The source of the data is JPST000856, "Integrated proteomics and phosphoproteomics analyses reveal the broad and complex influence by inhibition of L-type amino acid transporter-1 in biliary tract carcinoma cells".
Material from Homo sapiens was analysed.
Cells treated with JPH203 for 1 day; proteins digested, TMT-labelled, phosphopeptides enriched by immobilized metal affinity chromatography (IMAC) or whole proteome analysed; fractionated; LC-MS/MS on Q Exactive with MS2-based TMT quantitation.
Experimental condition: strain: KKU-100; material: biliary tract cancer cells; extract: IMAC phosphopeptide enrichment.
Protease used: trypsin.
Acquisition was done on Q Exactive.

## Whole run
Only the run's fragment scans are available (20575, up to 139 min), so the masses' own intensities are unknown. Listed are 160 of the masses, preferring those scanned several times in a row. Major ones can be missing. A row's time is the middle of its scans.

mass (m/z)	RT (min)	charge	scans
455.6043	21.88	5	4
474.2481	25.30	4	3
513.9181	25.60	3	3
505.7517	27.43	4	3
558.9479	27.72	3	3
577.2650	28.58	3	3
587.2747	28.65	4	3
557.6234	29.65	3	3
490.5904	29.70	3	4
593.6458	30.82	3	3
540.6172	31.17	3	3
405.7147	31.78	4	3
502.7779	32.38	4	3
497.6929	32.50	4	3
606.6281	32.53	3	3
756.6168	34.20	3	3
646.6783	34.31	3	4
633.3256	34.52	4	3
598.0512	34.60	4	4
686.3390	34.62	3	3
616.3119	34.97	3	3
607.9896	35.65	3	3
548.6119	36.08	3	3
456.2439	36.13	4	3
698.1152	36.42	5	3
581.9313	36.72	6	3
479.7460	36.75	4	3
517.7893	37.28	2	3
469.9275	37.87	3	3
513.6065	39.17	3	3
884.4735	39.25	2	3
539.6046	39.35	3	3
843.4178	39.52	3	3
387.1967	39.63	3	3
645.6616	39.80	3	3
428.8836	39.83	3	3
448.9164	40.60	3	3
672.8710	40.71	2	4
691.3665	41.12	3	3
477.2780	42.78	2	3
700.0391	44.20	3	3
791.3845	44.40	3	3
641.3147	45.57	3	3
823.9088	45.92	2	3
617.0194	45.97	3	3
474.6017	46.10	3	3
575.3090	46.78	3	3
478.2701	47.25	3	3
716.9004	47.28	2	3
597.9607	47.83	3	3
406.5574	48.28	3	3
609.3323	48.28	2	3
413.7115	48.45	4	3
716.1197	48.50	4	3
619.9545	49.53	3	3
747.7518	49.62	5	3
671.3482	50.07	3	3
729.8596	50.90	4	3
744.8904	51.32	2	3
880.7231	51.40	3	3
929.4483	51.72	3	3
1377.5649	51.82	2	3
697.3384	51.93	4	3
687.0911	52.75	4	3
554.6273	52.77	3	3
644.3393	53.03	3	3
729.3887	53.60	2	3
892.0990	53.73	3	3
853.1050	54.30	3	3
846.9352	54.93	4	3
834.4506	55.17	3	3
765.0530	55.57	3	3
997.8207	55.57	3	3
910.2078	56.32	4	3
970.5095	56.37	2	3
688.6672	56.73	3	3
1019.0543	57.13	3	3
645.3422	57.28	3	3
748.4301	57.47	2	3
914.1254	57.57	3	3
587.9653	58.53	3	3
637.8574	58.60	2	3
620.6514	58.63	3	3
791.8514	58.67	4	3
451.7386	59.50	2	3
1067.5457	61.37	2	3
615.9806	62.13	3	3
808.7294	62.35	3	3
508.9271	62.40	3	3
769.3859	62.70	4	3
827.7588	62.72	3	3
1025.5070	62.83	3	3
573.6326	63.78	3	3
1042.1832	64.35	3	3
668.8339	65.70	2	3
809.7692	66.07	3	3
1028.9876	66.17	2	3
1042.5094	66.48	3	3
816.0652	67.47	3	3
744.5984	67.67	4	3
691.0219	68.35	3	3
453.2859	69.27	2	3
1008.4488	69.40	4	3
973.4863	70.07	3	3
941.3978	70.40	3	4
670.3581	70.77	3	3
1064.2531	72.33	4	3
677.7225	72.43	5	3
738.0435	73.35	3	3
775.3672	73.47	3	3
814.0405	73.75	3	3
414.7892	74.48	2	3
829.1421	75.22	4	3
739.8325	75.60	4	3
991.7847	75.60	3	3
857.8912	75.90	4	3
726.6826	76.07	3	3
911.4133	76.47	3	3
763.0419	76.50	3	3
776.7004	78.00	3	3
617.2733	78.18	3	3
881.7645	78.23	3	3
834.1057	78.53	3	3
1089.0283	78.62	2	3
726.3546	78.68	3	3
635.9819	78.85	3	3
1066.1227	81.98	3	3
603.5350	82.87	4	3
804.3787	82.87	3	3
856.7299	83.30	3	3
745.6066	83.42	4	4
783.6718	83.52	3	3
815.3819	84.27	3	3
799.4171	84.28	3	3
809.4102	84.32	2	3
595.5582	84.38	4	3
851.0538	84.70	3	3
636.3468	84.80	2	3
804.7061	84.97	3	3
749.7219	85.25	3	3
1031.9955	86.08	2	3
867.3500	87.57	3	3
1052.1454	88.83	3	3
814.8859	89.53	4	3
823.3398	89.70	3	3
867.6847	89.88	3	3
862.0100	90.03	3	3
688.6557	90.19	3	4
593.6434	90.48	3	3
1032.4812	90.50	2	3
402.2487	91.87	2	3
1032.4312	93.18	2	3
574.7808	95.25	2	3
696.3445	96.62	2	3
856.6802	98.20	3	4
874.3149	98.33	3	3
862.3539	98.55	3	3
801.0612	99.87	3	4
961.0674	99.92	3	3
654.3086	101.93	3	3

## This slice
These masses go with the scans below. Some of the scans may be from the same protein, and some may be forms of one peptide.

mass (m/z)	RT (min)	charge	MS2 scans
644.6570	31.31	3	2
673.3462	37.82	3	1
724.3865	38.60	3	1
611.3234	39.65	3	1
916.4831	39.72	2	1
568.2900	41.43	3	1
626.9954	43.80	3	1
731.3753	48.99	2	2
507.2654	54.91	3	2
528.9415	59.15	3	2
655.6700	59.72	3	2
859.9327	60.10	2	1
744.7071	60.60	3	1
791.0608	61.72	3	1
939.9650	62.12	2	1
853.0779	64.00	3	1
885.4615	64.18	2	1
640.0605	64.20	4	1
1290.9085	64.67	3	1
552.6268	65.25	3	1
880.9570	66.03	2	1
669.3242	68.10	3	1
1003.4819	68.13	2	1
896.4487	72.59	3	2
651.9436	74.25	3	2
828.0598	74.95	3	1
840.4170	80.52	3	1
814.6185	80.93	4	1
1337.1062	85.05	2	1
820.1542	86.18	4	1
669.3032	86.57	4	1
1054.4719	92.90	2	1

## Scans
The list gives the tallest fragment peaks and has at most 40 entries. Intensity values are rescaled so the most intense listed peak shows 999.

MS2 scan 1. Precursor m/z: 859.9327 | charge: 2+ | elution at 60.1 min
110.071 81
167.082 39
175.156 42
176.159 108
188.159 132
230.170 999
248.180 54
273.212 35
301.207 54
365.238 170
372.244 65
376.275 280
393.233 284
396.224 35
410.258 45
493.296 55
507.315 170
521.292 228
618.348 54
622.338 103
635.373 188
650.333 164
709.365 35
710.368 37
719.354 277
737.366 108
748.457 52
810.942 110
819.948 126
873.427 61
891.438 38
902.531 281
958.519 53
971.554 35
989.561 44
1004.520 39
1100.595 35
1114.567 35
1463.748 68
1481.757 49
Proposed sequence: [TMT6plex]-YQES[Phospho]PGIQMK[TMT6plex]
Match confidence: 0.99
Close rivals: nothing close
From: Probable ATP-dependent RNA helicase DDX20 (DDX20, Q9UHI6)
Peak labels: 376.275 [y1], 507.315 [y2], 635.373 [y3], 748.457 [y4], 902.531 [y6], 393.233 [b1], 521.292 [b2], 650.333 [b3], 618.348 [y3-NH3], 971.554 [y7-H3PO4], 1100.595 [y8-H3PO4], 719.354 [b4-H3PO4], 873.427 [b6-H3PO4], 1114.567 [b8-H3PO4], 365.238 [a1], 493.296 [a2], 622.338 [a3], 810.942 [p-H3PO4 2+], 396.224 [internal-PGIQ], 230.170 [tag ion]

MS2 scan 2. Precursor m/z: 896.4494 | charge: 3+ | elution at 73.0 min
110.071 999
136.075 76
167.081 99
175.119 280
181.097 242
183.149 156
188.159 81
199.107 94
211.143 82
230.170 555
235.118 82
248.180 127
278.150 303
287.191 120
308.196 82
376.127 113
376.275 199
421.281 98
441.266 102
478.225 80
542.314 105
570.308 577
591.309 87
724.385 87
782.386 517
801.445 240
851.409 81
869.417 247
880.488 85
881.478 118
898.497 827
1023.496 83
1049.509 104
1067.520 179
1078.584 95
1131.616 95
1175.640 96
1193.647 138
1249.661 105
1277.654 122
Proposed sequence: [TMT6plex]-GPGEPDSPTPLHPPT[Phospho]PPILSTDR
Match confidence: 0.99
Close rivals: nothing close
From: Histone-lysine N-methyltransferase 2A (KMT2A, Q03164)
Peak labels: 175.119 [y1], 478.225 [y4], 591.309 [y5], 801.445 [y7], 898.497 [y8], 287.191 [b1], 441.266 [b3], 570.308 [b4], 782.386 [b6], 869.417 [b7], 1067.520 [b9], 1277.654 [b11], 880.488 [y8-H2O], 881.478 [y8-NH3], 1078.584 [y10-H3PO4], 1175.640 [y11-H3PO4], 851.409 [b7-H2O], 1049.509 [b9-H2O], 542.314 [a4], 1249.661 [a11], 181.097 [internal-PT-H2O], 183.149 [internal-PL-CO], 199.107 [internal-PT], 211.143 [internal-PL], 235.118 [internal-HP], 308.196 [internal-PPI], 376.127 [internal-PPT[Phospho]], 421.281 [internal-PPIL], 110.071 [immonium H], 230.170 [tag ion]

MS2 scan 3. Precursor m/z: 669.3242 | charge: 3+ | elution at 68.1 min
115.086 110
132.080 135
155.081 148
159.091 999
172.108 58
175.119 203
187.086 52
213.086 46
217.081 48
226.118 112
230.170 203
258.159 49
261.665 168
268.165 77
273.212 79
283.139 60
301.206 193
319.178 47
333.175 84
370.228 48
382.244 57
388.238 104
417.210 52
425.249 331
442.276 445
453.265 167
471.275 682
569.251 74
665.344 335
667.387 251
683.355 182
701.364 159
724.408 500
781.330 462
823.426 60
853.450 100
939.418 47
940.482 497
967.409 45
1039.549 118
Proposed sequence: [TMT6plex]-AST[Phospho]PDWVSEGPQPGLR
Match confidence: 0.95
Close rivals: nothing close
From: Mitotic interactor and substrate of PLK1 (MISP, Q8IVT2)
Peak labels: 175.119 [y1], 442.276 [y4], 667.387 [y6], 724.408 [y7], 853.450 [y8], 940.482 [y9], 1039.549 [y10], 301.206 [b1], 388.238 [b2], 569.251 [b3], 781.330 [b5], 967.409 [b6], 425.249 [y4-NH3], 370.228 [b2-H2O], 471.275 [b3-H3PO4], 683.355 [b5-H3PO4], 273.212 [a1], 939.418 [a6], 155.081 [internal-GP], 213.086 [internal-PD], 217.081 [internal-SE], 226.118 [internal-PQ], 268.165 [internal-PGL], 283.139 [internal-GPQ], 159.091 [immonium W], 230.170 [tag ion]

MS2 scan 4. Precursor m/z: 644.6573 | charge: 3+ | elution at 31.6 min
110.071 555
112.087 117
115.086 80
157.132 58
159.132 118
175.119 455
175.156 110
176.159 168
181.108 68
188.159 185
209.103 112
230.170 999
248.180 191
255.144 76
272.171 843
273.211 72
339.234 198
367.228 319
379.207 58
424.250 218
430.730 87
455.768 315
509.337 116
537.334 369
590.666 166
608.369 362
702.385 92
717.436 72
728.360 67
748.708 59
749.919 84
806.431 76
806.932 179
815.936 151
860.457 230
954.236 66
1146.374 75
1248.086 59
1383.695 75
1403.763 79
Proposed sequence: [TMT6plex]-HGLAHDEM[Oxidation]K[TMT6plex]S[Phospho]PR
Match confidence: 0.99
Close rivals: nothing close
From: Thyroid hormone receptor-associated protein 3 (THRAP3, Q9Y2W1)
Peak labels: 175.119 [y1], 272.171 [y2], 367.228 [b1], 424.250 [b2], 537.334 [b3], 608.369 [b4], 860.457 [b6], 430.730 [b6 2+], 255.144 [y2-NH3], 339.234 [a1], 509.337 [a3], 181.108 [internal-AH-CO], 209.103 [internal-AH], 379.207 [internal-GLAH], 110.071 [immonium H], 112.087 [immonium R-NH3], 230.170 [tag ion]

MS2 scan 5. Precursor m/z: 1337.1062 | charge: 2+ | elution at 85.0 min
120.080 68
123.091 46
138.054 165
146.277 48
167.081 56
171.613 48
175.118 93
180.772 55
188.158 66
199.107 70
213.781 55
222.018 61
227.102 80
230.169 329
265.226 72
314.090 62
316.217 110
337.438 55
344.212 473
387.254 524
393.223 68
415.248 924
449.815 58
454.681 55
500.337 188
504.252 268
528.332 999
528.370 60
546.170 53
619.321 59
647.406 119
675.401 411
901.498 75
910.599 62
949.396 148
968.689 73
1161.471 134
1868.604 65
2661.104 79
Proposed sequence: [TMT6plex]-NALFPEVFSPT[Phospho]PDENSDQNSR
Match confidence: 0.55
Close rivals: [TMT6plex]-NALFPEVFS[Phospho]PTPDENSDQNSR, probability 0.35
Too few site-determining ions to place the modification firmly.
From: Mitotic interactor and substrate of PLK1 (MISP, Q8IVT2)
Peak labels (first sequence): 175.118 [y1], 504.252 [y4], 949.396 [y8], 1161.471 [y10], 344.212 [b1], 415.248 [b2], 528.332 [b3], 675.401 [b4], 901.498 [b6], 316.217 [a1], 387.254 [a2], 500.337 [a3], 647.406 [a4], 199.107 [internal-PE-CO], 227.102 [internal-PE], 120.080 [immonium F], 230.169 [tag ion]

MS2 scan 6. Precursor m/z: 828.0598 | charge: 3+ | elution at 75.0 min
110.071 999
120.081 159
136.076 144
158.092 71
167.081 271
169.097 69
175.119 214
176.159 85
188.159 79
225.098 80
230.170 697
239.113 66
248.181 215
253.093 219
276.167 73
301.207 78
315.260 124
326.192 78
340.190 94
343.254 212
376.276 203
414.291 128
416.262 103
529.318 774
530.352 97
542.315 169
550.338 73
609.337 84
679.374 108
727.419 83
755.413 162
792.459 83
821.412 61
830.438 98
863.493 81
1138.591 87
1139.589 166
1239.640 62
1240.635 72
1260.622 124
Proposed sequence: [TMT6plex]-IADPEHDHTGFLT[Phospho]EYVATR selected as M+1
Match confidence: 0.95
Close rivals: nothing close
From: Mitogen-activated protein kinase 3 (MAPK3, P27361)
Peak labels: 175.119 [y1], 276.167 [y2], 609.337 [y5], 343.254 [b1], 414.291 [b2], 529.318 [b3], 755.413 [b5], 158.092 [y1-NH3], 821.412 [y7-H3PO4], 1138.591 [y10-H3PO4], 1239.640 [y11-H3PO4], 315.260 [a1], 727.419 [a5], 225.098 [internal-HD-CO], 239.113 [internal-HT], 253.093 [internal-HD], 110.071 [immonium H], 120.081 [immonium F], 136.076 [immonium Y], 230.170 [tag ion], 1139.589 [y10-H3PO4 M+1], 1240.635 [y11-H3PO4 M+1]

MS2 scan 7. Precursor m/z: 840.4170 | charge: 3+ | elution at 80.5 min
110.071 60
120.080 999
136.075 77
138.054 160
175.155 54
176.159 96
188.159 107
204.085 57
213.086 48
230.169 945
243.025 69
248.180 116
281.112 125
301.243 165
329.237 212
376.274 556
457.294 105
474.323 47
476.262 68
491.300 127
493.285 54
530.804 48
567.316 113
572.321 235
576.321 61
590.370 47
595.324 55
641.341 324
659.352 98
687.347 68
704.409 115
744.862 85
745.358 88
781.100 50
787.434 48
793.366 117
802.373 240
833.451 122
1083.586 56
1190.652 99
Proposed sequence: [TMT6plex]-VQDS[Phospho]PGRLS[Phospho]PFIENVDK[TMT6plex]
Match confidence: 0.99
Close rivals: nothing close
From: Very large A-kinase anchor protein (CRYBG3, Q68DQ2)
Peak labels: 376.274 [y1], 491.300 [y2], 590.370 [y3], 704.409 [y4], 833.451 [y5], 1190.652 [y8], 329.237 [b1], 457.294 [b2], 572.321 [b3], 641.341 [b4-H3PO4], 476.262 [b7-H3PO4 2+], 301.243 [a1], 120.080 [immonium F], 230.169 [tag ion]

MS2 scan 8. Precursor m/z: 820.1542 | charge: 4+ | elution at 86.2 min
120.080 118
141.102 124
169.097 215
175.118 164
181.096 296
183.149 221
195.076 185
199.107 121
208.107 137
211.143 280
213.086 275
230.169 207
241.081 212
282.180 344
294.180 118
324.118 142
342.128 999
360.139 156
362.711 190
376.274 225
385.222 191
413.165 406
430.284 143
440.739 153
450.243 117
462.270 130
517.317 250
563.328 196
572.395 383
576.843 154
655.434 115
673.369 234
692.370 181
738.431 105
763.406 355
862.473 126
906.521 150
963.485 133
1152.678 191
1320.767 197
Proposed sequence: [TMT6plex]-SLSSS[Phospho]PQAQPPRPAELSDEEVAELFQR
Match confidence: 0.55
Close rivals: [TMT6plex]-SLSS[Phospho]SPQAQPPRPAELSDEEVAELFQR, probability 0.30; another sequence or form, probability 0.15
Too few site-determining ions to place the modification firmly.
From: GRIP1-associated protein 1 (GRIPAP1, Q4V328)
Peak labels (first sequence): 175.118 [y1], 450.243 [y3], 563.328 [y4], 692.370 [y5], 763.406 [y6], 862.473 [y7], 430.284 [b2], 517.317 [b3], 673.369 [b5-H3PO4], 120.080 [immonium F], 230.169 [tag ion]

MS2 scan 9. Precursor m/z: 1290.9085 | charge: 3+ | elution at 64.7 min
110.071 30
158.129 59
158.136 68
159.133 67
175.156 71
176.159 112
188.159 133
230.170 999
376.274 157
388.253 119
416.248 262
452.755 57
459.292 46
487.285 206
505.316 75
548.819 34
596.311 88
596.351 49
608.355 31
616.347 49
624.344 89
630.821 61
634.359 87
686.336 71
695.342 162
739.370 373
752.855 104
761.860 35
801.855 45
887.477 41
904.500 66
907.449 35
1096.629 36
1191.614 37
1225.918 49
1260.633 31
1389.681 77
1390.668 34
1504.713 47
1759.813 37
Proposed sequence: [TMT6plex]-WAHDK[TMT6plex]FS[Phospho]GEEGEIEDDES[Phospho]GTENREEK[TMT6plex]
Match confidence: 0.98
Close rivals: nothing close
From: Thyroid hormone receptor-associated protein 3 (THRAP3, Q9Y2W1)
Peak labels: 376.274 [y1], 505.316 [y2], 634.359 [y3], 904.500 [y5], 452.755 [y5 2+], 1191.614 [y8], 596.311 [y8 2+], 416.248 [b1], 487.285 [b2], 624.344 [b3], 739.370 [b4], 1096.629 [b5], 548.819 [b5 2+], 616.347 [y3-H2O], 887.477 [y5-NH3], 1260.633 [y9-H3PO4], 630.821 [y9-H3PO4 2+], 1389.681 [y10-H3PO4], 695.342 [y10-H3PO4 2+], 1504.713 [y11-H3PO4], 752.855 [y11-H3PO4 2+], 907.449 [b12-H3PO4 2+], 388.253 [a1], 459.292 [a2], 596.351 [a3], 110.071 [immonium H], 230.170 [tag ion]

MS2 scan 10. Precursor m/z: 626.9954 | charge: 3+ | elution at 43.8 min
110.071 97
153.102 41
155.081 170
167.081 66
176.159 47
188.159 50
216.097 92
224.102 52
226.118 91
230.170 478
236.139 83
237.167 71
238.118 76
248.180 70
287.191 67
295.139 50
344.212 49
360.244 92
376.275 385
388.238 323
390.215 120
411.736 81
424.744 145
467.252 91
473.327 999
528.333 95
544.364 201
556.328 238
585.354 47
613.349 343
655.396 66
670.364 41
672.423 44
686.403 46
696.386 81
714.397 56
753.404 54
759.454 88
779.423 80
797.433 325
Proposed sequence: [TMT6plex]-GTPAGTT[Phospho]PGASQAPK[TMT6plex]
Match confidence: 0.95
Close rivals: nothing close
From: Mitotic interactor and substrate of PLK1 (MISP, Q8IVT2)
Peak labels: 376.275 [y1], 473.327 [y2], 237.167 [y2 2+], 544.364 [y3], 672.423 [y4], 759.454 [y5], 287.191 [b1], 388.238 [b2], 556.328 [b4], 613.349 [b5], 714.397 [b6], 655.396 [y4-NH3], 696.386 [b6-H2O], 797.433 [b7-H3PO4], 360.244 [a2], 528.333 [a4], 585.354 [a5], 686.403 [a6], 155.081 [internal-PG], 216.097 [internal-SQ], 226.118 [internal-PAG], 230.170 [tag ion]

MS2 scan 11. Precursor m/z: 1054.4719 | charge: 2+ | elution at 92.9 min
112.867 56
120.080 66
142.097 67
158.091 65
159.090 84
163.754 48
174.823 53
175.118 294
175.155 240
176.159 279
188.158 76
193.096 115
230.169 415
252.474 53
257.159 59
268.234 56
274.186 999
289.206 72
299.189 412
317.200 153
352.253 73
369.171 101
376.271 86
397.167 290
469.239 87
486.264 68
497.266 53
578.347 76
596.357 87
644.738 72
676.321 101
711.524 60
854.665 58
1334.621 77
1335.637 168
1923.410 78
Proposed sequence: [TMT6plex]-S[Phospho]PLS[Phospho]PTETFSWPDVR
Match confidence: 0.55
Close rivals: [TMT6plex]-S[Phospho]PLSPTET[Phospho]FSWPDVR, probability 0.10; [TMT6plex]-S[Phospho]PLSPTETFS[Phospho]WPDVR, probability 0.10; [TMT6plex]-S[Phospho]PLSPT[Phospho]ETFSWPDVR, probability 0.10
Too few site-determining ions to place the modification firmly.
From: Pleckstrin homology domain-containing family G member 3 (PLEKHG3, A1L390)
Peak labels (first sequence): 175.118 [y1], 274.186 [y2], 486.264 [y4], 1334.621 [y11], 397.167 [b1], 158.091 [y1-NH3], 257.159 [y2-NH3], 469.239 [y4-NH3], 676.321 [b4-H3PO4], 369.171 [a1], 120.080 [immonium F], 159.090 [immonium W], 230.169 [tag ion]

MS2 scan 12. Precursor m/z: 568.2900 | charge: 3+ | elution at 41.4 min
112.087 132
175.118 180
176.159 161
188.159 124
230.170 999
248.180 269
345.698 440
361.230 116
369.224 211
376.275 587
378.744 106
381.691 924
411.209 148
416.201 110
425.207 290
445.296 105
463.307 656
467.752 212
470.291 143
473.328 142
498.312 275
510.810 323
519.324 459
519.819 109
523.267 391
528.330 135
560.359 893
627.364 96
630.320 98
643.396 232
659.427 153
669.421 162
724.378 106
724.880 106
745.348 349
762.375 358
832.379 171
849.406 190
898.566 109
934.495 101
Proposed sequence: [TMT6plex]-RTC[Carbamidomethyl]DSIT[Phospho]PSK[TMT6plex]
Match confidence: 0.99
Close rivals: nothing close
From: Nucleolar protein 8 (NOL8, Q76FK4)
Peak labels: 376.275 [y1], 463.307 [y2], 560.359 [y3], 762.375 [b4], 381.691 [b4 2+], 849.406 [b5], 425.207 [b5 2+], 445.296 [y2-H2O], 643.396 [y4-H3PO4], 378.744 [y5-H3PO4 2+], 470.291 [b2-NH3], 630.320 [b3-NH3], 745.348 [b4-NH3], 832.379 [b5-NH3], 416.201 [b5-H2O 2+], 523.267 [b7-H3PO4 2+], 112.087 [immonium R-NH3], 230.170 [tag ion]

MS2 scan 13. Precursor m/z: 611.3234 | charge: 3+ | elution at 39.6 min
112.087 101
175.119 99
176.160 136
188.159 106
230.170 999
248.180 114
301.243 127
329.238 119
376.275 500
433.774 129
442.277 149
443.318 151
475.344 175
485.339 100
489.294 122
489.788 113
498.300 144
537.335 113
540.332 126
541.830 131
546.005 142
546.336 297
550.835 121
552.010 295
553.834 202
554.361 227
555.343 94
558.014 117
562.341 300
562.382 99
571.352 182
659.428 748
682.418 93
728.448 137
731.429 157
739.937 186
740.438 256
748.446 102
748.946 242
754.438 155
Proposed sequence: [TMT6plex]-VRS[Phospho]PTRS[Phospho]PSVK[TMT6plex]
Match confidence: 0.70
Close rivals: [TMT6plex]-VRSPT[Phospho]RS[Phospho]PSVK[TMT6plex], probability 0.15; [TMT6plex]-VRS[Phospho]PT[Phospho]RSPSVK[TMT6plex], probability 0.05
Too few site-determining ions to place the modification firmly.
From: Histone-lysine N-methyltransferase 2A (KMT2A, Q03164)
Peak labels (first sequence): 376.275 [y1], 475.344 [y2], 659.428 [y4], 329.238 [b1], 485.339 [b2], 728.448 [y5-H3PO4], 541.830 [y8-H3PO4 2+], 554.361 [b3-H3PO4], 301.243 [a1], 112.087 [immonium R-NH3], 230.170 [tag ion]

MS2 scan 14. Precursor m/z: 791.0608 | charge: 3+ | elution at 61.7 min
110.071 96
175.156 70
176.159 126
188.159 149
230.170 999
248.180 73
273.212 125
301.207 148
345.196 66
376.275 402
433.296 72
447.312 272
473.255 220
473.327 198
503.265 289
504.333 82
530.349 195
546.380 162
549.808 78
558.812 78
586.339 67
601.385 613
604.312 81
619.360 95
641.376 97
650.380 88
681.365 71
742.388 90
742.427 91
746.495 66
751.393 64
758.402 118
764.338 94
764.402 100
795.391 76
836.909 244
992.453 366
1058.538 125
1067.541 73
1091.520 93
Proposed sequence: [TMT6plex]-ASDTC[Carbamidomethyl]LDVIGGRDT[Phospho]PGAK[TMT6plex]
Match confidence: 0.99
Close rivals: nothing close
From: Very large A-kinase anchor protein (CRYBG3, Q68DQ2)
Peak labels: 376.275 [y1], 447.312 [y2], 504.333 [y3], 601.385 [y4], 301.207 [b1], 503.265 [b3], 604.312 [b4], 764.338 [b5], 992.453 [b7], 1091.520 [b8], 795.391 [b13 2+], 641.376 [y11-H3PO4 2+], 681.365 [y11-H2O 2+], 836.909 [b14-H3PO4 2+], 273.212 [a1], 758.402 [p-H3PO4 3+], 230.170 [tag ion]

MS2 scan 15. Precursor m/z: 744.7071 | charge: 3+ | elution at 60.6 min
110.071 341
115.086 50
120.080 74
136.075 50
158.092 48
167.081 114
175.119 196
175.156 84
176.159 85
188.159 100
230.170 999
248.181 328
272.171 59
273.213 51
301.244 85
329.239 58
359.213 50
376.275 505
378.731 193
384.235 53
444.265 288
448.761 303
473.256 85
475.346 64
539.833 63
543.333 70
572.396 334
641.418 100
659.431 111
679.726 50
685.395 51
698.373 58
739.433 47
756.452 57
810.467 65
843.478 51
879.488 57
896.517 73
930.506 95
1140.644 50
Proposed sequence: [TMT6plex]-VDVGRAS[Phospho]PLSSDS[Phospho]PVK[TMT6plex]
Match confidence: 0.75
Close rivals: [TMT6plex]-VDVGRAS[Phospho]PLSS[Phospho]DSPVK[TMT6plex], probability 0.15; [TMT6plex]-VDVGRAS[Phospho]PLS[Phospho]SDSPVK[TMT6plex], probability 0.05
Too few site-determining ions to place the modification firmly.
From: C2 domain-containing protein 2 (C2CD2, Q9Y426)
Peak labels (first sequence): 376.275 [y1], 475.346 [y2], 572.396 [y3], 329.239 [b1], 444.265 [b2], 543.333 [b3], 756.452 [b5], 378.731 [b5 2+], 641.418 [y4-H3PO4], 843.478 [y6-H3PO4], 930.506 [y7-H3PO4], 1140.644 [y9-H3PO4], 739.433 [b5-NH3], 810.467 [b6-NH3], 896.517 [b7-H3PO4], 448.761 [b7-H3PO4 2+], 698.373 [b12-H3PO4 2+], 301.244 [a1], 384.235 [internal-VGRA], 230.170 [tag ion]

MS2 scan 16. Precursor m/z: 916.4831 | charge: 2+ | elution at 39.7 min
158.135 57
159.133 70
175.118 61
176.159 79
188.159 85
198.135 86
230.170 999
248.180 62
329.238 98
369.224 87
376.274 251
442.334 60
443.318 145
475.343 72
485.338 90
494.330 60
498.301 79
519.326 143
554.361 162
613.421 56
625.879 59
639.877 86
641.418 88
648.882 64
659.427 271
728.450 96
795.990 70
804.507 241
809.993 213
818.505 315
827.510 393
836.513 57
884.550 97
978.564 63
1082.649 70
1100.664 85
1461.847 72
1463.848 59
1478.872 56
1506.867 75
Proposed sequence: [TMT6plex]-VRS[Phospho]PTRS[Phospho]PSVK[TMT6plex]
Match confidence: 0.90
Close rivals: [TMT6plex]-VRS[Phospho]PTRSPS[Phospho]VK[TMT6plex], probability 0.05
Too few site-determining ions to place the modification firmly.
From: Histone-lysine N-methyltransferase 2A (KMT2A, Q03164)
Peak labels (first sequence): 376.274 [y1], 475.343 [y2], 659.427 [y4], 329.238 [b1], 485.338 [b2], 641.418 [y4-H2O], 728.450 [y5-H3PO4], 884.550 [y6-H3PO4], 1082.649 [y8-H3PO4], 554.361 [b3-H3PO4], 230.170 [tag ion]

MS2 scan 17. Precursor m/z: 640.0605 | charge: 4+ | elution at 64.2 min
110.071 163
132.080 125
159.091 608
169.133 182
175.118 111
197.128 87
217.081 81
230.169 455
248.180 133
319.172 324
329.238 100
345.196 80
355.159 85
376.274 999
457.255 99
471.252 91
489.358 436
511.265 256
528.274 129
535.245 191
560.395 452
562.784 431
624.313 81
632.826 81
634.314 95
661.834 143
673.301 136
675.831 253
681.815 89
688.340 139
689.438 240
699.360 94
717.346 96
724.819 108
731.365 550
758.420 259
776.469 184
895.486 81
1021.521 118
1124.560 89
Proposed sequence: [TMT6plex]-DNTRPGANS[Phospho]PEM[Oxidation]WSEAIK[TMT6plex]
Match confidence: 0.99
Close rivals: nothing close
From: ATP-dependent RNA helicase DDX1 (DDX1, Q92499)
Peak labels: 376.274 [y1], 489.358 [y2], 560.395 [y3], 689.438 [y4], 776.469 [y5], 345.196 [b1], 471.252 [b7 2+], 528.274 [b8 2+], 724.819 [b11 2+], 699.360 [b4-NH3], 1124.560 [b9-H3PO4], 562.784 [b9-H3PO4 2+], 675.831 [b11-H3PO4 2+], 217.081 [internal-SE], 159.091 [immonium W], 230.169 [tag ion]

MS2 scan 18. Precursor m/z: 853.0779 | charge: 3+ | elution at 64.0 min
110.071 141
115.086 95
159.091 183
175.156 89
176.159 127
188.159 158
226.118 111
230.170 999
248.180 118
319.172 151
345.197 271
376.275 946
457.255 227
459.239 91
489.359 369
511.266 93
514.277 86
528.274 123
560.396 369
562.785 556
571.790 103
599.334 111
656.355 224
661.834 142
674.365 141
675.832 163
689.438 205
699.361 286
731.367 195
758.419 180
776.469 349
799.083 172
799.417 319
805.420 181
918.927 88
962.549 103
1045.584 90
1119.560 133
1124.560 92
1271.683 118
The same neutral mass as scan 17, at another charge and at about the same time. Recurring here: that scan's b1, b8 2+, y1, y2, y3, y4 and y5.
Proposed sequence: [TMT6plex]-DNTRPGANS[Phospho]PEM[Oxidation]WSEAIK[TMT6plex]
Match confidence: 0.99
Close rivals: nothing close
From: ATP-dependent RNA helicase DDX1 (DDX1, Q92499)
Peak labels: 376.275 [y1], 489.359 [y2], 560.396 [y3], 689.438 [y4], 776.469 [y5], 962.549 [y6], 345.197 [b1], 459.239 [b2], 528.274 [b8 2+], 1045.584 [y7-CH4SO], 1271.683 [y9-CH4SO], 699.361 [b4-NH3], 1124.560 [b9-H3PO4], 562.785 [b9-H3PO4 2+], 675.832 [b11-H3PO4 2+], 226.118 [internal-PGA], 159.091 [immonium W], 230.170 [tag ion]

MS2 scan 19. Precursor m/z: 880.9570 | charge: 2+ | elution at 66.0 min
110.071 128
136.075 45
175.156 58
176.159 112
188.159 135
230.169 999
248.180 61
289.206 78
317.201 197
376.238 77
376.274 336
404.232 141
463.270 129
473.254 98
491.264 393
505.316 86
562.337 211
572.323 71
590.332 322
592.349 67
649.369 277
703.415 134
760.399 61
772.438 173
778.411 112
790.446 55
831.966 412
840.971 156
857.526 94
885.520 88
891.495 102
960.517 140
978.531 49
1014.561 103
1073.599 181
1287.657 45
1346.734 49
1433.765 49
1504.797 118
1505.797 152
Proposed sequence: [TMT6plex]-SSSVLS[Phospho]LEGSEK[TMT6plex]
Match confidence: 0.99
Close rivals: nothing close
From: Pleckstrin homology domain-containing family G member 3 (PLEKHG3, A1L390)
Peak labels: 376.274 [y1], 505.316 [y2], 592.349 [y3], 649.369 [y4], 778.411 [y5], 891.495 [y6], 317.201 [b1], 404.232 [b2], 491.264 [b3], 590.332 [b4], 703.415 [b5], 760.399 [y5-H2O], 960.517 [y7-H3PO4], 1073.599 [y8-H3PO4], 1346.734 [y11-H3PO4], 473.254 [b3-H2O], 572.323 [b4-H2O], 772.438 [b6-H3PO4], 885.520 [b7-H3PO4], 1014.561 [b8-H3PO4], 1287.657 [b11-H3PO4], 289.206 [a1], 376.238 [a2], 463.270 [a3], 562.337 [a4], 831.966 [p-H3PO4 2+], 230.169 [tag ion]

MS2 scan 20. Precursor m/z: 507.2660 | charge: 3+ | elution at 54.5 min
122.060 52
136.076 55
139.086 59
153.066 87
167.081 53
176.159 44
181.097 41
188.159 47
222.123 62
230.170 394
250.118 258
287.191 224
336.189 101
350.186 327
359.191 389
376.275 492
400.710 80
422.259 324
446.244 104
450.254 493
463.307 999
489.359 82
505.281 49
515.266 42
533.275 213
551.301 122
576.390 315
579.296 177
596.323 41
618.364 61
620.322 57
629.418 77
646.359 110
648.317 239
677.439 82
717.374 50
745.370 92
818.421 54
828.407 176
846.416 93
Proposed sequence: [TMT6plex]-GYES[Phospho]PTLSK[TMT6plex]
Match confidence: 0.99
Close rivals: nothing close
From: Very large A-kinase anchor protein (CRYBG3, Q68DQ2)
Peak labels: 376.275 [y1], 463.307 [y2], 576.390 [y3], 677.439 [y4], 287.191 [b1], 450.254 [b2], 579.296 [b3], 648.317 [b4-H3PO4], 745.370 [b5-H3PO4], 846.416 [b6-H3PO4], 422.259 [a2], 551.301 [a3], 136.076 [immonium Y], 230.170 [tag ion]

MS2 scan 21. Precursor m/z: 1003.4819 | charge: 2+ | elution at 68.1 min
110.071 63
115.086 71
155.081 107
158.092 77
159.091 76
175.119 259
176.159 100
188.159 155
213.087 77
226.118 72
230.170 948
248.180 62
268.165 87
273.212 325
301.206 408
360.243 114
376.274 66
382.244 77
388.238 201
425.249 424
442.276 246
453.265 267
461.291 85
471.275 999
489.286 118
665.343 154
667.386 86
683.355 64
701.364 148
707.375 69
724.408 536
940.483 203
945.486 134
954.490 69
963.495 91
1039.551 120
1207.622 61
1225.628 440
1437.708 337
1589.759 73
The same neutral mass as scan 3, in a different charge state and at about the same time. Shared peaks include scan 3's b1, b2, y1, y4, y6, y7, y9 and y10.
Proposed sequence: [TMT6plex]-AST[Phospho]PDWVSEGPQPGLR
Match confidence: 0.99
Close rivals: nothing close
From: Mitotic interactor and substrate of PLK1 (MISP, Q8IVT2)
Peak labels: 175.119 [y1], 442.276 [y4], 667.386 [y6], 724.408 [y7], 940.483 [y9], 1039.551 [y10], 1225.628 [y11], 1437.708 [y13], 301.206 [b1], 388.238 [b2], 158.092 [y1-NH3], 425.249 [y4-NH3], 707.375 [y7-NH3], 1207.622 [y11-H2O], 471.275 [b3-H3PO4], 683.355 [b5-H3PO4], 273.212 [a1], 360.243 [a2], 954.490 [p-H3PO4 2+], 155.081 [internal-GP], 213.087 [internal-PD], 226.118 [internal-PQ], 268.165 [internal-PGL], 159.091 [immonium W], 230.170 [tag ion]

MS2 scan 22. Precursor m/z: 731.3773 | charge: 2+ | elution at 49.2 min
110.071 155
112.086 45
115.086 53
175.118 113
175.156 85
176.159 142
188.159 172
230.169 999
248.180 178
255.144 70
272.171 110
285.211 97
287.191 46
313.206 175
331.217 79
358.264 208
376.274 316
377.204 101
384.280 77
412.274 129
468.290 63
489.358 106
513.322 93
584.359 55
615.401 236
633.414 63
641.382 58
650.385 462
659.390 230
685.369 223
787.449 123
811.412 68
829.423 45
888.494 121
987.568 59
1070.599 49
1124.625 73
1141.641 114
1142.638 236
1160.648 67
Proposed sequence: [TMT6plex]-TS[Phospho]LSLDC[Carbamidomethyl]K[TMT6plex]
Match confidence: 0.25
Close rivals: [TMT6plex]-T[Phospho]SLSLDC[Carbamidomethyl]K[TMT6plex], probability 0.10; [TMT6plex]-TSC[Carbamidomethyl]ARRDNPR, probability 0.05; another sequence or form, probability 0.60
From: Very large A-kinase anchor protein (CRYBG3, Q68DQ2), if the peptide is right
Peak labels (first sequence): 376.274 [y1], 331.217 [b1], 811.412 [b5], 358.264 [y1-H2O], 513.322 [b3-H3PO4], 230.169 [tag ion]

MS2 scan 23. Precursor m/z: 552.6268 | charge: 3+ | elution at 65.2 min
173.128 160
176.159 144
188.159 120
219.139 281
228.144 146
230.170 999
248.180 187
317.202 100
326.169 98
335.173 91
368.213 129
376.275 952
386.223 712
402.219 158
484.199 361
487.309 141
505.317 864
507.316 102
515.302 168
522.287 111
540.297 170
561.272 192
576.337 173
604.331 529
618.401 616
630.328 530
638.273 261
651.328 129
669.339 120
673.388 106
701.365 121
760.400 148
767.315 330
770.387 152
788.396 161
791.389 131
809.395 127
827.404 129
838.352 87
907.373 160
Proposed sequence: [TMT6plex]-SS[Phospho]PGEASLLEK[TMT6plex]
Match confidence: 0.99
Close rivals: nothing close
From: Nucleolar protein 8 (NOL8, Q76FK4)
Peak labels: 376.275 [y1], 505.317 [y2], 618.401 [y3], 317.202 [b1], 484.199 [b2], 638.273 [b4], 767.315 [b5], 838.352 [b6], 487.309 [y2-H2O], 386.223 [b2-H3PO4], 540.297 [b4-H3PO4], 669.339 [b5-H3PO4], 827.404 [b7-H3PO4], 907.373 [b7-H2O], 230.170 [tag ion]

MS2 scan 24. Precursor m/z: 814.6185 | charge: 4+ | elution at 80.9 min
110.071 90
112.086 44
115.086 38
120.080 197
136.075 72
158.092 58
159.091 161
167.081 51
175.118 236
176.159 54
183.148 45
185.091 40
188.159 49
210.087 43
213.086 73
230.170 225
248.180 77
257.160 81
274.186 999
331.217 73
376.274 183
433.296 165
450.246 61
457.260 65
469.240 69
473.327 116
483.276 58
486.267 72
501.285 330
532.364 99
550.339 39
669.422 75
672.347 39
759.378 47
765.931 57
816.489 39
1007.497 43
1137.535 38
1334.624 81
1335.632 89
Proposed sequence: [TMT6plex]-TTS[Phospho]PGGRPSARS[Phospho]PLS[Phospho]PTETFSWPDVR
Match confidence: 0.50
Close rivals: [TMT6plex]-TTS[Phospho]PGGRPS[Phospho]ARSPLS[Phospho]PTETFSWPDVR, probability 0.10; [TMT6plex]-TT[Phospho]SPGGRPSARS[Phospho]PLS[Phospho]PTETFSWPDVR, probability 0.10; [TMT6plex]-TTS[Phospho]PGGRPS[Phospho]ARS[Phospho]PLSPTETFSWPDVR, probability 0.05; another sequence or form, probability 0.25
Too few site-determining ions to place the modification firmly.
From: Pleckstrin homology domain-containing family G member 3 (PLEKHG3, A1L390), if the peptide is right
Peak labels (first sequence): 175.118 [y1], 274.186 [y2], 486.267 [y4], 672.347 [y5], 759.378 [y6], 1007.497 [y8], 1334.624 [y11], 331.217 [b1], 158.092 [y1-NH3], 257.160 [y2-NH3], 469.240 [y4-NH3], 501.285 [b3-H3PO4], 483.276 [b8-H3PO4 2+], 167.081 [internal-PS-H2O], 185.091 [internal-PS], 213.086 [internal-PD], 112.086 [immonium R-NH3], 120.080 [immonium F], 159.091 [immonium W], 230.170 [tag ion], 1335.632 [y11 M+1]

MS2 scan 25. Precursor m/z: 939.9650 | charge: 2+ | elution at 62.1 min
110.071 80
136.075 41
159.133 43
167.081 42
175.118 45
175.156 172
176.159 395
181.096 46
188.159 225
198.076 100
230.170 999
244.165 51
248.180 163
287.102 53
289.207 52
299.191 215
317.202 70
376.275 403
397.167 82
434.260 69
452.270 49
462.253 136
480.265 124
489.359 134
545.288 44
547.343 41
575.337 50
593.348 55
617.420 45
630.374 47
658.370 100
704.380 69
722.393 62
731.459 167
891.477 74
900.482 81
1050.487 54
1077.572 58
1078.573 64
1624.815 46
Proposed sequence: [TMT6plex]-SYLEGS[Phospho]SDNQLK[TMT6plex]
Match confidence: 0.45
Close rivals: [TMT6plex]-SYLEGSS[Phospho]DNQLK[TMT6plex], probability 0.25; [TMT6plex]-S[Phospho]YLEGSSDNQLK[TMT6plex], probability 0.25
Too few site-determining ions to place the modification firmly.
From: Probable ATP-dependent RNA helicase DDX20 (DDX20, Q9UHI6)
Peak labels (first sequence): 376.275 [y1], 489.359 [y2], 617.420 [y3], 731.459 [y4], 317.202 [b1], 480.265 [b2], 593.348 [b3], 722.393 [b4], 462.253 [b2-H2O], 575.337 [b3-H2O], 704.380 [b4-H2O], 1050.487 [b8-H3PO4], 289.207 [a1], 452.270 [a2], 136.075 [immonium Y], 230.170 [tag ion]

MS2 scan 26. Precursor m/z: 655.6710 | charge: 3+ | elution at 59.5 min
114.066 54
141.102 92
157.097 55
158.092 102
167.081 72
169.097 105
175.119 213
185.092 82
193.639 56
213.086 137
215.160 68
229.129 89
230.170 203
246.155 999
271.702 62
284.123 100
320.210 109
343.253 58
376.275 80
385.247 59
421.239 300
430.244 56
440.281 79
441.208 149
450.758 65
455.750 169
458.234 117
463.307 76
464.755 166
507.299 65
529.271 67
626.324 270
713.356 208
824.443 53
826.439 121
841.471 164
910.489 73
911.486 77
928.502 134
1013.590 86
Proposed sequence: [TMT6plex]-RALS[Phospho]SDSILSPAPDAR
Match confidence: 0.85
Close rivals: [TMT6plex]-RALSS[Phospho]DSILSPAPDAR, probability 0.10
Too few site-determining ions to place the modification firmly.
From: Mitotic interactor and substrate of PLK1 (MISP, Q8IVT2)
Peak labels (first sequence): 175.119 [y1], 246.155 [y2], 458.234 [y4], 529.271 [y5], 626.324 [y6], 713.356 [y7], 826.439 [y8], 193.639 [b1 2+], 158.092 [y1-NH3], 229.129 [y2-NH3], 441.208 [y4-NH3], 440.281 [b2-NH3], 320.210 [b4-H3PO4 2+], 841.471 [b6-H3PO4], 421.239 [b6-H3PO4 2+], 928.502 [b7-H3PO4], 464.755 [b7-H3PO4 2+], 141.102 [internal-PA-CO], 157.097 [internal-SP-CO], 167.081 [internal-SP-H2O], 169.097 [internal-PA], 185.092 [internal-SP], 213.086 [internal-PD], 284.123 [internal-APD], 230.170 [tag ion]

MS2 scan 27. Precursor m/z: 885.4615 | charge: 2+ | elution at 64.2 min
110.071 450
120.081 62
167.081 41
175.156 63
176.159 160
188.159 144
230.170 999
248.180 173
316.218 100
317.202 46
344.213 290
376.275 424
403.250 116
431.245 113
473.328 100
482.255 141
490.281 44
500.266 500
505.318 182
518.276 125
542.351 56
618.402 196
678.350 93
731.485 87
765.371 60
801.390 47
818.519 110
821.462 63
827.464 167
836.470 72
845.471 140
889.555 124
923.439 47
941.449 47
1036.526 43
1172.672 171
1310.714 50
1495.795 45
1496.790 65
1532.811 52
Relative to scan 23, the neutral mass is about 114.05 Da heavier. Recurring here: scan 23's y1, y2 and y3. Shifted by that mass: that scan's b1 to 431.245 (b2 here).
Proposed sequence: [TMT6plex]-NSS[Phospho]PGEASLLEK[TMT6plex]
Match confidence: 0.98
Close rivals: nothing close
From: Nucleolar protein 8 (NOL8, Q76FK4)
Peak labels: 376.275 [y1], 505.318 [y2], 618.402 [y3], 731.485 [y4], 818.519 [y5], 889.555 [y6], 1172.672 [y9], 344.213 [b1], 431.245 [b2], 500.266 [b3-H3PO4], 941.449 [b8-H3PO4], 316.218 [a1], 403.250 [a2], 836.470 [p-H3PO4 2+], 230.170 [tag ion]

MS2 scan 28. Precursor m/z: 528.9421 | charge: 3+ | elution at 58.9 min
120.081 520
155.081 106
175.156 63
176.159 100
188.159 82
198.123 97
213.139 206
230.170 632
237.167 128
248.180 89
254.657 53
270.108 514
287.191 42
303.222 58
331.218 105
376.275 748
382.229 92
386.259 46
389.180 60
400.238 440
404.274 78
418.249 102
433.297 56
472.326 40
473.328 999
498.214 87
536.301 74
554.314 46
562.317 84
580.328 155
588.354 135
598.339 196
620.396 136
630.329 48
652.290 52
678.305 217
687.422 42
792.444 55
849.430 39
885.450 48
Proposed sequence: [TMT6plex]-TS[Phospho]PTPGDFPK[TMT6plex]
Match confidence: 0.90
Close rivals: [TMT6plex]-TSPT[Phospho]PGDFPK[TMT6plex], probability 0.10
Too few site-determining ions to place the modification firmly.
From: TBC1 domain family member 2B (TBC1D2B, Q9UPU7)
Peak labels (first sequence): 376.275 [y1], 473.328 [y2], 237.167 [y2 2+], 620.396 [y3], 792.444 [y5], 331.218 [b1], 498.214 [b2], 400.238 [b2-H3PO4], 598.339 [b4-H3PO4], 678.305 [b4-H2O], 303.222 [a1], 155.081 [internal-PG], 270.108 [internal-PGD], 120.081 [immonium F], 230.170 [tag ion]

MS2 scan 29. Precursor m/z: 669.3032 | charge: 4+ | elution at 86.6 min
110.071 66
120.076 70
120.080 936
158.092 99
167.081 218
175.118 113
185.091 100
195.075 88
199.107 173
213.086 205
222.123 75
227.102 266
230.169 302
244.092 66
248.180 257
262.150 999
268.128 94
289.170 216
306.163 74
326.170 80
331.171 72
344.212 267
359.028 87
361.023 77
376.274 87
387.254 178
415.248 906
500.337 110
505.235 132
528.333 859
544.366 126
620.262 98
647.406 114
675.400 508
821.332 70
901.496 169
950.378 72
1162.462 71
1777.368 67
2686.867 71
Proposed sequence: [TMT6plex]-NALFPEVFS[Phospho]PTPDENSDQN[Deamidated]SR
Match confidence: 0.85
Close rivals: another sequence or form, probability 0.15
From: Mitotic interactor and substrate of PLK1 (MISP, Q8IVT2)
Peak labels: 175.118 [y1], 262.150 [y2], 505.235 [y4], 620.262 [y5], 821.332 [y7], 950.378 [y8], 1162.462 [y10], 344.212 [b1], 415.248 [b2], 528.333 [b3], 675.400 [b4], 901.496 [b6], 158.092 [y1-NH3], 387.254 [a2], 500.337 [a3], 647.406 [a4], 185.091 [internal-PD-CO], 199.107 [internal-PT], 213.086 [internal-PD], 227.102 [internal-PE], 244.092 [internal-EN], 326.170 [internal-PEV], 120.080 [immonium F], 230.169 [tag ion]

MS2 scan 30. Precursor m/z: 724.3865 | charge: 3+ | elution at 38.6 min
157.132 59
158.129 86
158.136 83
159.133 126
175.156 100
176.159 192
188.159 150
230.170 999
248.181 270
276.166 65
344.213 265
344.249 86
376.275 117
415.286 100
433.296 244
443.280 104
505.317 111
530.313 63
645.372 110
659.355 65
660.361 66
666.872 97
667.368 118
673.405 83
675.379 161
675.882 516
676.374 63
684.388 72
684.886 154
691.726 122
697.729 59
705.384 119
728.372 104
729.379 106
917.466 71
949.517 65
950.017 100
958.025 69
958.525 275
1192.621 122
Proposed sequence: unknown

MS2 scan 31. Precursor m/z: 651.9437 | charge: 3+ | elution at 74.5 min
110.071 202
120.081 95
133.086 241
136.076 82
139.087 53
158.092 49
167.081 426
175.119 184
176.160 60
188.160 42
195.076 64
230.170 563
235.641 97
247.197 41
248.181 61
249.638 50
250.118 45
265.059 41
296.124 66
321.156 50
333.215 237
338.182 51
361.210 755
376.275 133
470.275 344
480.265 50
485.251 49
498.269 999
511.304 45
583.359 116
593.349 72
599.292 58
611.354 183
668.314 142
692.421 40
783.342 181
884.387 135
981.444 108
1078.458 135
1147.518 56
Proposed sequence: [TMT6plex]-MHLPS[Phospho]PTDS[Phospho]NFYR
Match confidence: 0.99
Close rivals: nothing close
From: Epidermal growth factor receptor (EGFR, P00533)
Peak labels: 175.119 [y1], 338.182 [y2], 485.251 [y3], 599.292 [y4], 361.210 [b1], 498.269 [b2], 249.638 [b2 2+], 611.354 [b3], 158.092 [y1-NH3], 321.156 [y2-NH3], 668.314 [y5-H3PO4], 783.342 [y6-H3PO4], 884.387 [y7-H3PO4], 981.444 [y8-H3PO4], 333.215 [a1], 470.275 [a2], 583.359 [a3], 265.059 [internal-PS[Phospho]], 110.071 [immonium H], 120.081 [immonium F], 136.076 [immonium Y], 230.170 [tag ion]

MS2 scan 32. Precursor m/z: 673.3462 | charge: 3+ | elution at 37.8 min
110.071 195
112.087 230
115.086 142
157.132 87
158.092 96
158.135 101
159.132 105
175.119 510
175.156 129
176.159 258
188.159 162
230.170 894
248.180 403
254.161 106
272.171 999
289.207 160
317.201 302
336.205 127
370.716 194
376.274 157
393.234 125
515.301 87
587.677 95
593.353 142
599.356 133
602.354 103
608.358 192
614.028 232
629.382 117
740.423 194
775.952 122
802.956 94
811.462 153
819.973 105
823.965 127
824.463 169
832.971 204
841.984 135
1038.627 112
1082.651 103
Proposed sequence: [TMT6plex]-SPTRS[Phospho]PSVK[TMT6plex]TS[Phospho]PR
Match confidence: 0.85
Close rivals: [TMT6plex]-SPTRS[Phospho]PS[Phospho]VK[TMT6plex]TSPR, probability 0.05; [TMT6plex]-SPTRS[Phospho]PSVK[TMT6plex]T[Phospho]SPR, probability 0.05
Too few site-determining ions to place the modification firmly.
From: Histone-lysine N-methyltransferase 2A (KMT2A, Q03164)
Peak labels (first sequence): 175.119 [y1], 272.171 [y2], 317.201 [b1], 515.301 [b3], 336.205 [b4 2+], 158.092 [y1-NH3], 254.161 [y2-H2O], 1082.651 [y8-H3PO4], 740.423 [b5-H3PO4], 370.716 [b5-H3PO4 2+], 289.207 [a1], 112.087 [immonium R-NH3], 230.170 [tag ion]

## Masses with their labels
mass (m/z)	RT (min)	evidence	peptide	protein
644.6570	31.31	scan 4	[TMT6plex]-HGLAHDEM[Oxidation]K[TMT6plex]S[Phospho]PR	THRAP3
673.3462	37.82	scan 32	[TMT6plex]-SPTRS[Phospho]PSVK[TMT6plex]TS[Phospho]PR (site uncertain)	KMT2A
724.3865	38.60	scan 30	not assigned	-
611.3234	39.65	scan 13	[TMT6plex]-VRS[Phospho]PTRS[Phospho]PSVK[TMT6plex] (site uncertain)	KMT2A
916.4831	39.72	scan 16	[TMT6plex]-VRS[Phospho]PTRS[Phospho]PSVK[TMT6plex] (site uncertain)	KMT2A
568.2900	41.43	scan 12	[TMT6plex]-RTC[Carbamidomethyl]DSIT[Phospho]PSK[TMT6plex]	NOL8
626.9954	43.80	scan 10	[TMT6plex]-GTPAGTT[Phospho]PGASQAPK[TMT6plex]	MISP
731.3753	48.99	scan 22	[TMT6plex]-TS[Phospho]LSLDC[Carbamidomethyl]K[TMT6plex] (only a guess)	CRYBG3, if the peptide is right
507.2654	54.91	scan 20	[TMT6plex]-GYES[Phospho]PTLSK[TMT6plex]	CRYBG3
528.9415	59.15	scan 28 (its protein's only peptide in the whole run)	[TMT6plex]-TS[Phospho]PTPGDFPK[TMT6plex] (site uncertain)	TBC1D2B (rests on one peptide)
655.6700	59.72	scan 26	[TMT6plex]-RALS[Phospho]SDSILSPAPDAR (site uncertain)	MISP
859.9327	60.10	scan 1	[TMT6plex]-YQES[Phospho]PGIQMK[TMT6plex]	DDX20
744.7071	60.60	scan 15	[TMT6plex]-VDVGRAS[Phospho]PLSSDS[Phospho]PVK[TMT6plex] (site uncertain)	C2CD2
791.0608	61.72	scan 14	[TMT6plex]-ASDTC[Carbamidomethyl]LDVIGGRDT[Phospho]PGAK[TMT6plex]	CRYBG3
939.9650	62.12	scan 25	[TMT6plex]-SYLEGS[Phospho]SDNQLK[TMT6plex] (site uncertain)	DDX20
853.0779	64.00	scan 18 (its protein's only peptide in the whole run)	[TMT6plex]-DNTRPGANS[Phospho]PEM[Oxidation]WSEAIK[TMT6plex]	DDX1 (rests on one peptide)
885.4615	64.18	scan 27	[TMT6plex]-NSS[Phospho]PGEASLLEK[TMT6plex]	NOL8
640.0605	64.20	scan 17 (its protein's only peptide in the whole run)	[TMT6plex]-DNTRPGANS[Phospho]PEM[Oxidation]WSEAIK[TMT6plex]	DDX1 (rests on one peptide)
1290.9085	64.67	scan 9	[TMT6plex]-WAHDK[TMT6plex]FS[Phospho]GEEGEIEDDES[Phospho]GTENREEK[TMT6plex]	THRAP3
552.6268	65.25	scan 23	[TMT6plex]-SS[Phospho]PGEASLLEK[TMT6plex]	NOL8
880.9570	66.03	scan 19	[TMT6plex]-SSSVLS[Phospho]LEGSEK[TMT6plex]	PLEKHG3
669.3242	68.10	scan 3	[TMT6plex]-AST[Phospho]PDWVSEGPQPGLR	MISP
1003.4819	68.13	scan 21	[TMT6plex]-AST[Phospho]PDWVSEGPQPGLR	MISP
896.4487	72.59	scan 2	[TMT6plex]-GPGEPDSPTPLHPPT[Phospho]PPILSTDR	KMT2A
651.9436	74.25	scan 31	[TMT6plex]-MHLPS[Phospho]PTDS[Phospho]NFYR	EGFR
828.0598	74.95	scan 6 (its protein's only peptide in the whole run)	[TMT6plex]-IADPEHDHTGFLT[Phospho]EYVATR selected as M+1	MAPK3 (rests on one peptide)
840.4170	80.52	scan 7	[TMT6plex]-VQDS[Phospho]PGRLS[Phospho]PFIENVDK[TMT6plex]	CRYBG3
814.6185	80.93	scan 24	[TMT6plex]-TTS[Phospho]PGGRPSARS[Phospho]PLS[Phospho]PTETFSWPDVR (uncertain)	PLEKHG3, if the peptide is right
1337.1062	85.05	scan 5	[TMT6plex]-NALFPEVFSPT[Phospho]PDENSDQNSR (site uncertain)	MISP
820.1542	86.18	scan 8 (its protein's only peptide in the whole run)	[TMT6plex]-SLSSS[Phospho]PQAQPPRPAELSDEEVAELFQR (site uncertain)	GRIPAP1 (rests on one peptide)
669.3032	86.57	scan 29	[TMT6plex]-NALFPEVFS[Phospho]PTPDENSDQN[Deamidated]SR	MISP
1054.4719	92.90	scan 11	[TMT6plex]-S[Phospho]PLS[Phospho]PTETFSWPDVR (site uncertain)	PLEKHG3

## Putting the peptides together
- Scans 1 and 25: 2 peptides of Probable ATP-dependent RNA helicase DDX20 (DDX20, Q9UHI6). These scans cover residues 672-683 and 711-720 of its 824 residues.
- Scans 2, 13, 16 and 32: 3 peptides of Histone-lysine N-methyltransferase 2A (KMT2A, Q03164). These scans cover residues 159-173 and 1831-1853 of its 3969 residues.
- Scans 3, 5, 10, 21, 26 and 29: 4 peptides of Mitotic interactor and substrate of PLK1 (MISP, Q8IVT2). These scans cover residues 218-232, 375-406 and 567-587 of its 679 residues.
- Scans 4 and 9: 2 peptides of Thyroid hormone receptor-associated protein 3 (THRAP3, Q9Y2W1). These scans cover residues 689-700 and 922-947 of its 955 residues.
- Scans 7, 14 and 20: 3 peptides of Very large A-kinase anchor protein (CRYBG3, Q68DQ2). These scans cover residues 1931-1939, 2269-2285 and 2889-2906 of its 2970 residues. Scan 22 may belong here too.
- Scans 11 and 19: 2 peptides of Pleckstrin homology domain-containing family G member 3 (PLEKHG3, A1L390). These scans cover residues 638-649 and 1037-1051 of its 1219 residues. Scan 24 may belong here too.
- Scans 12, 23 and 27: 3 peptides of Nucleolar protein 8 (NOL8, Q76FK4). These scans cover residues 257-266 and 1097-1108 of its 1167 residues.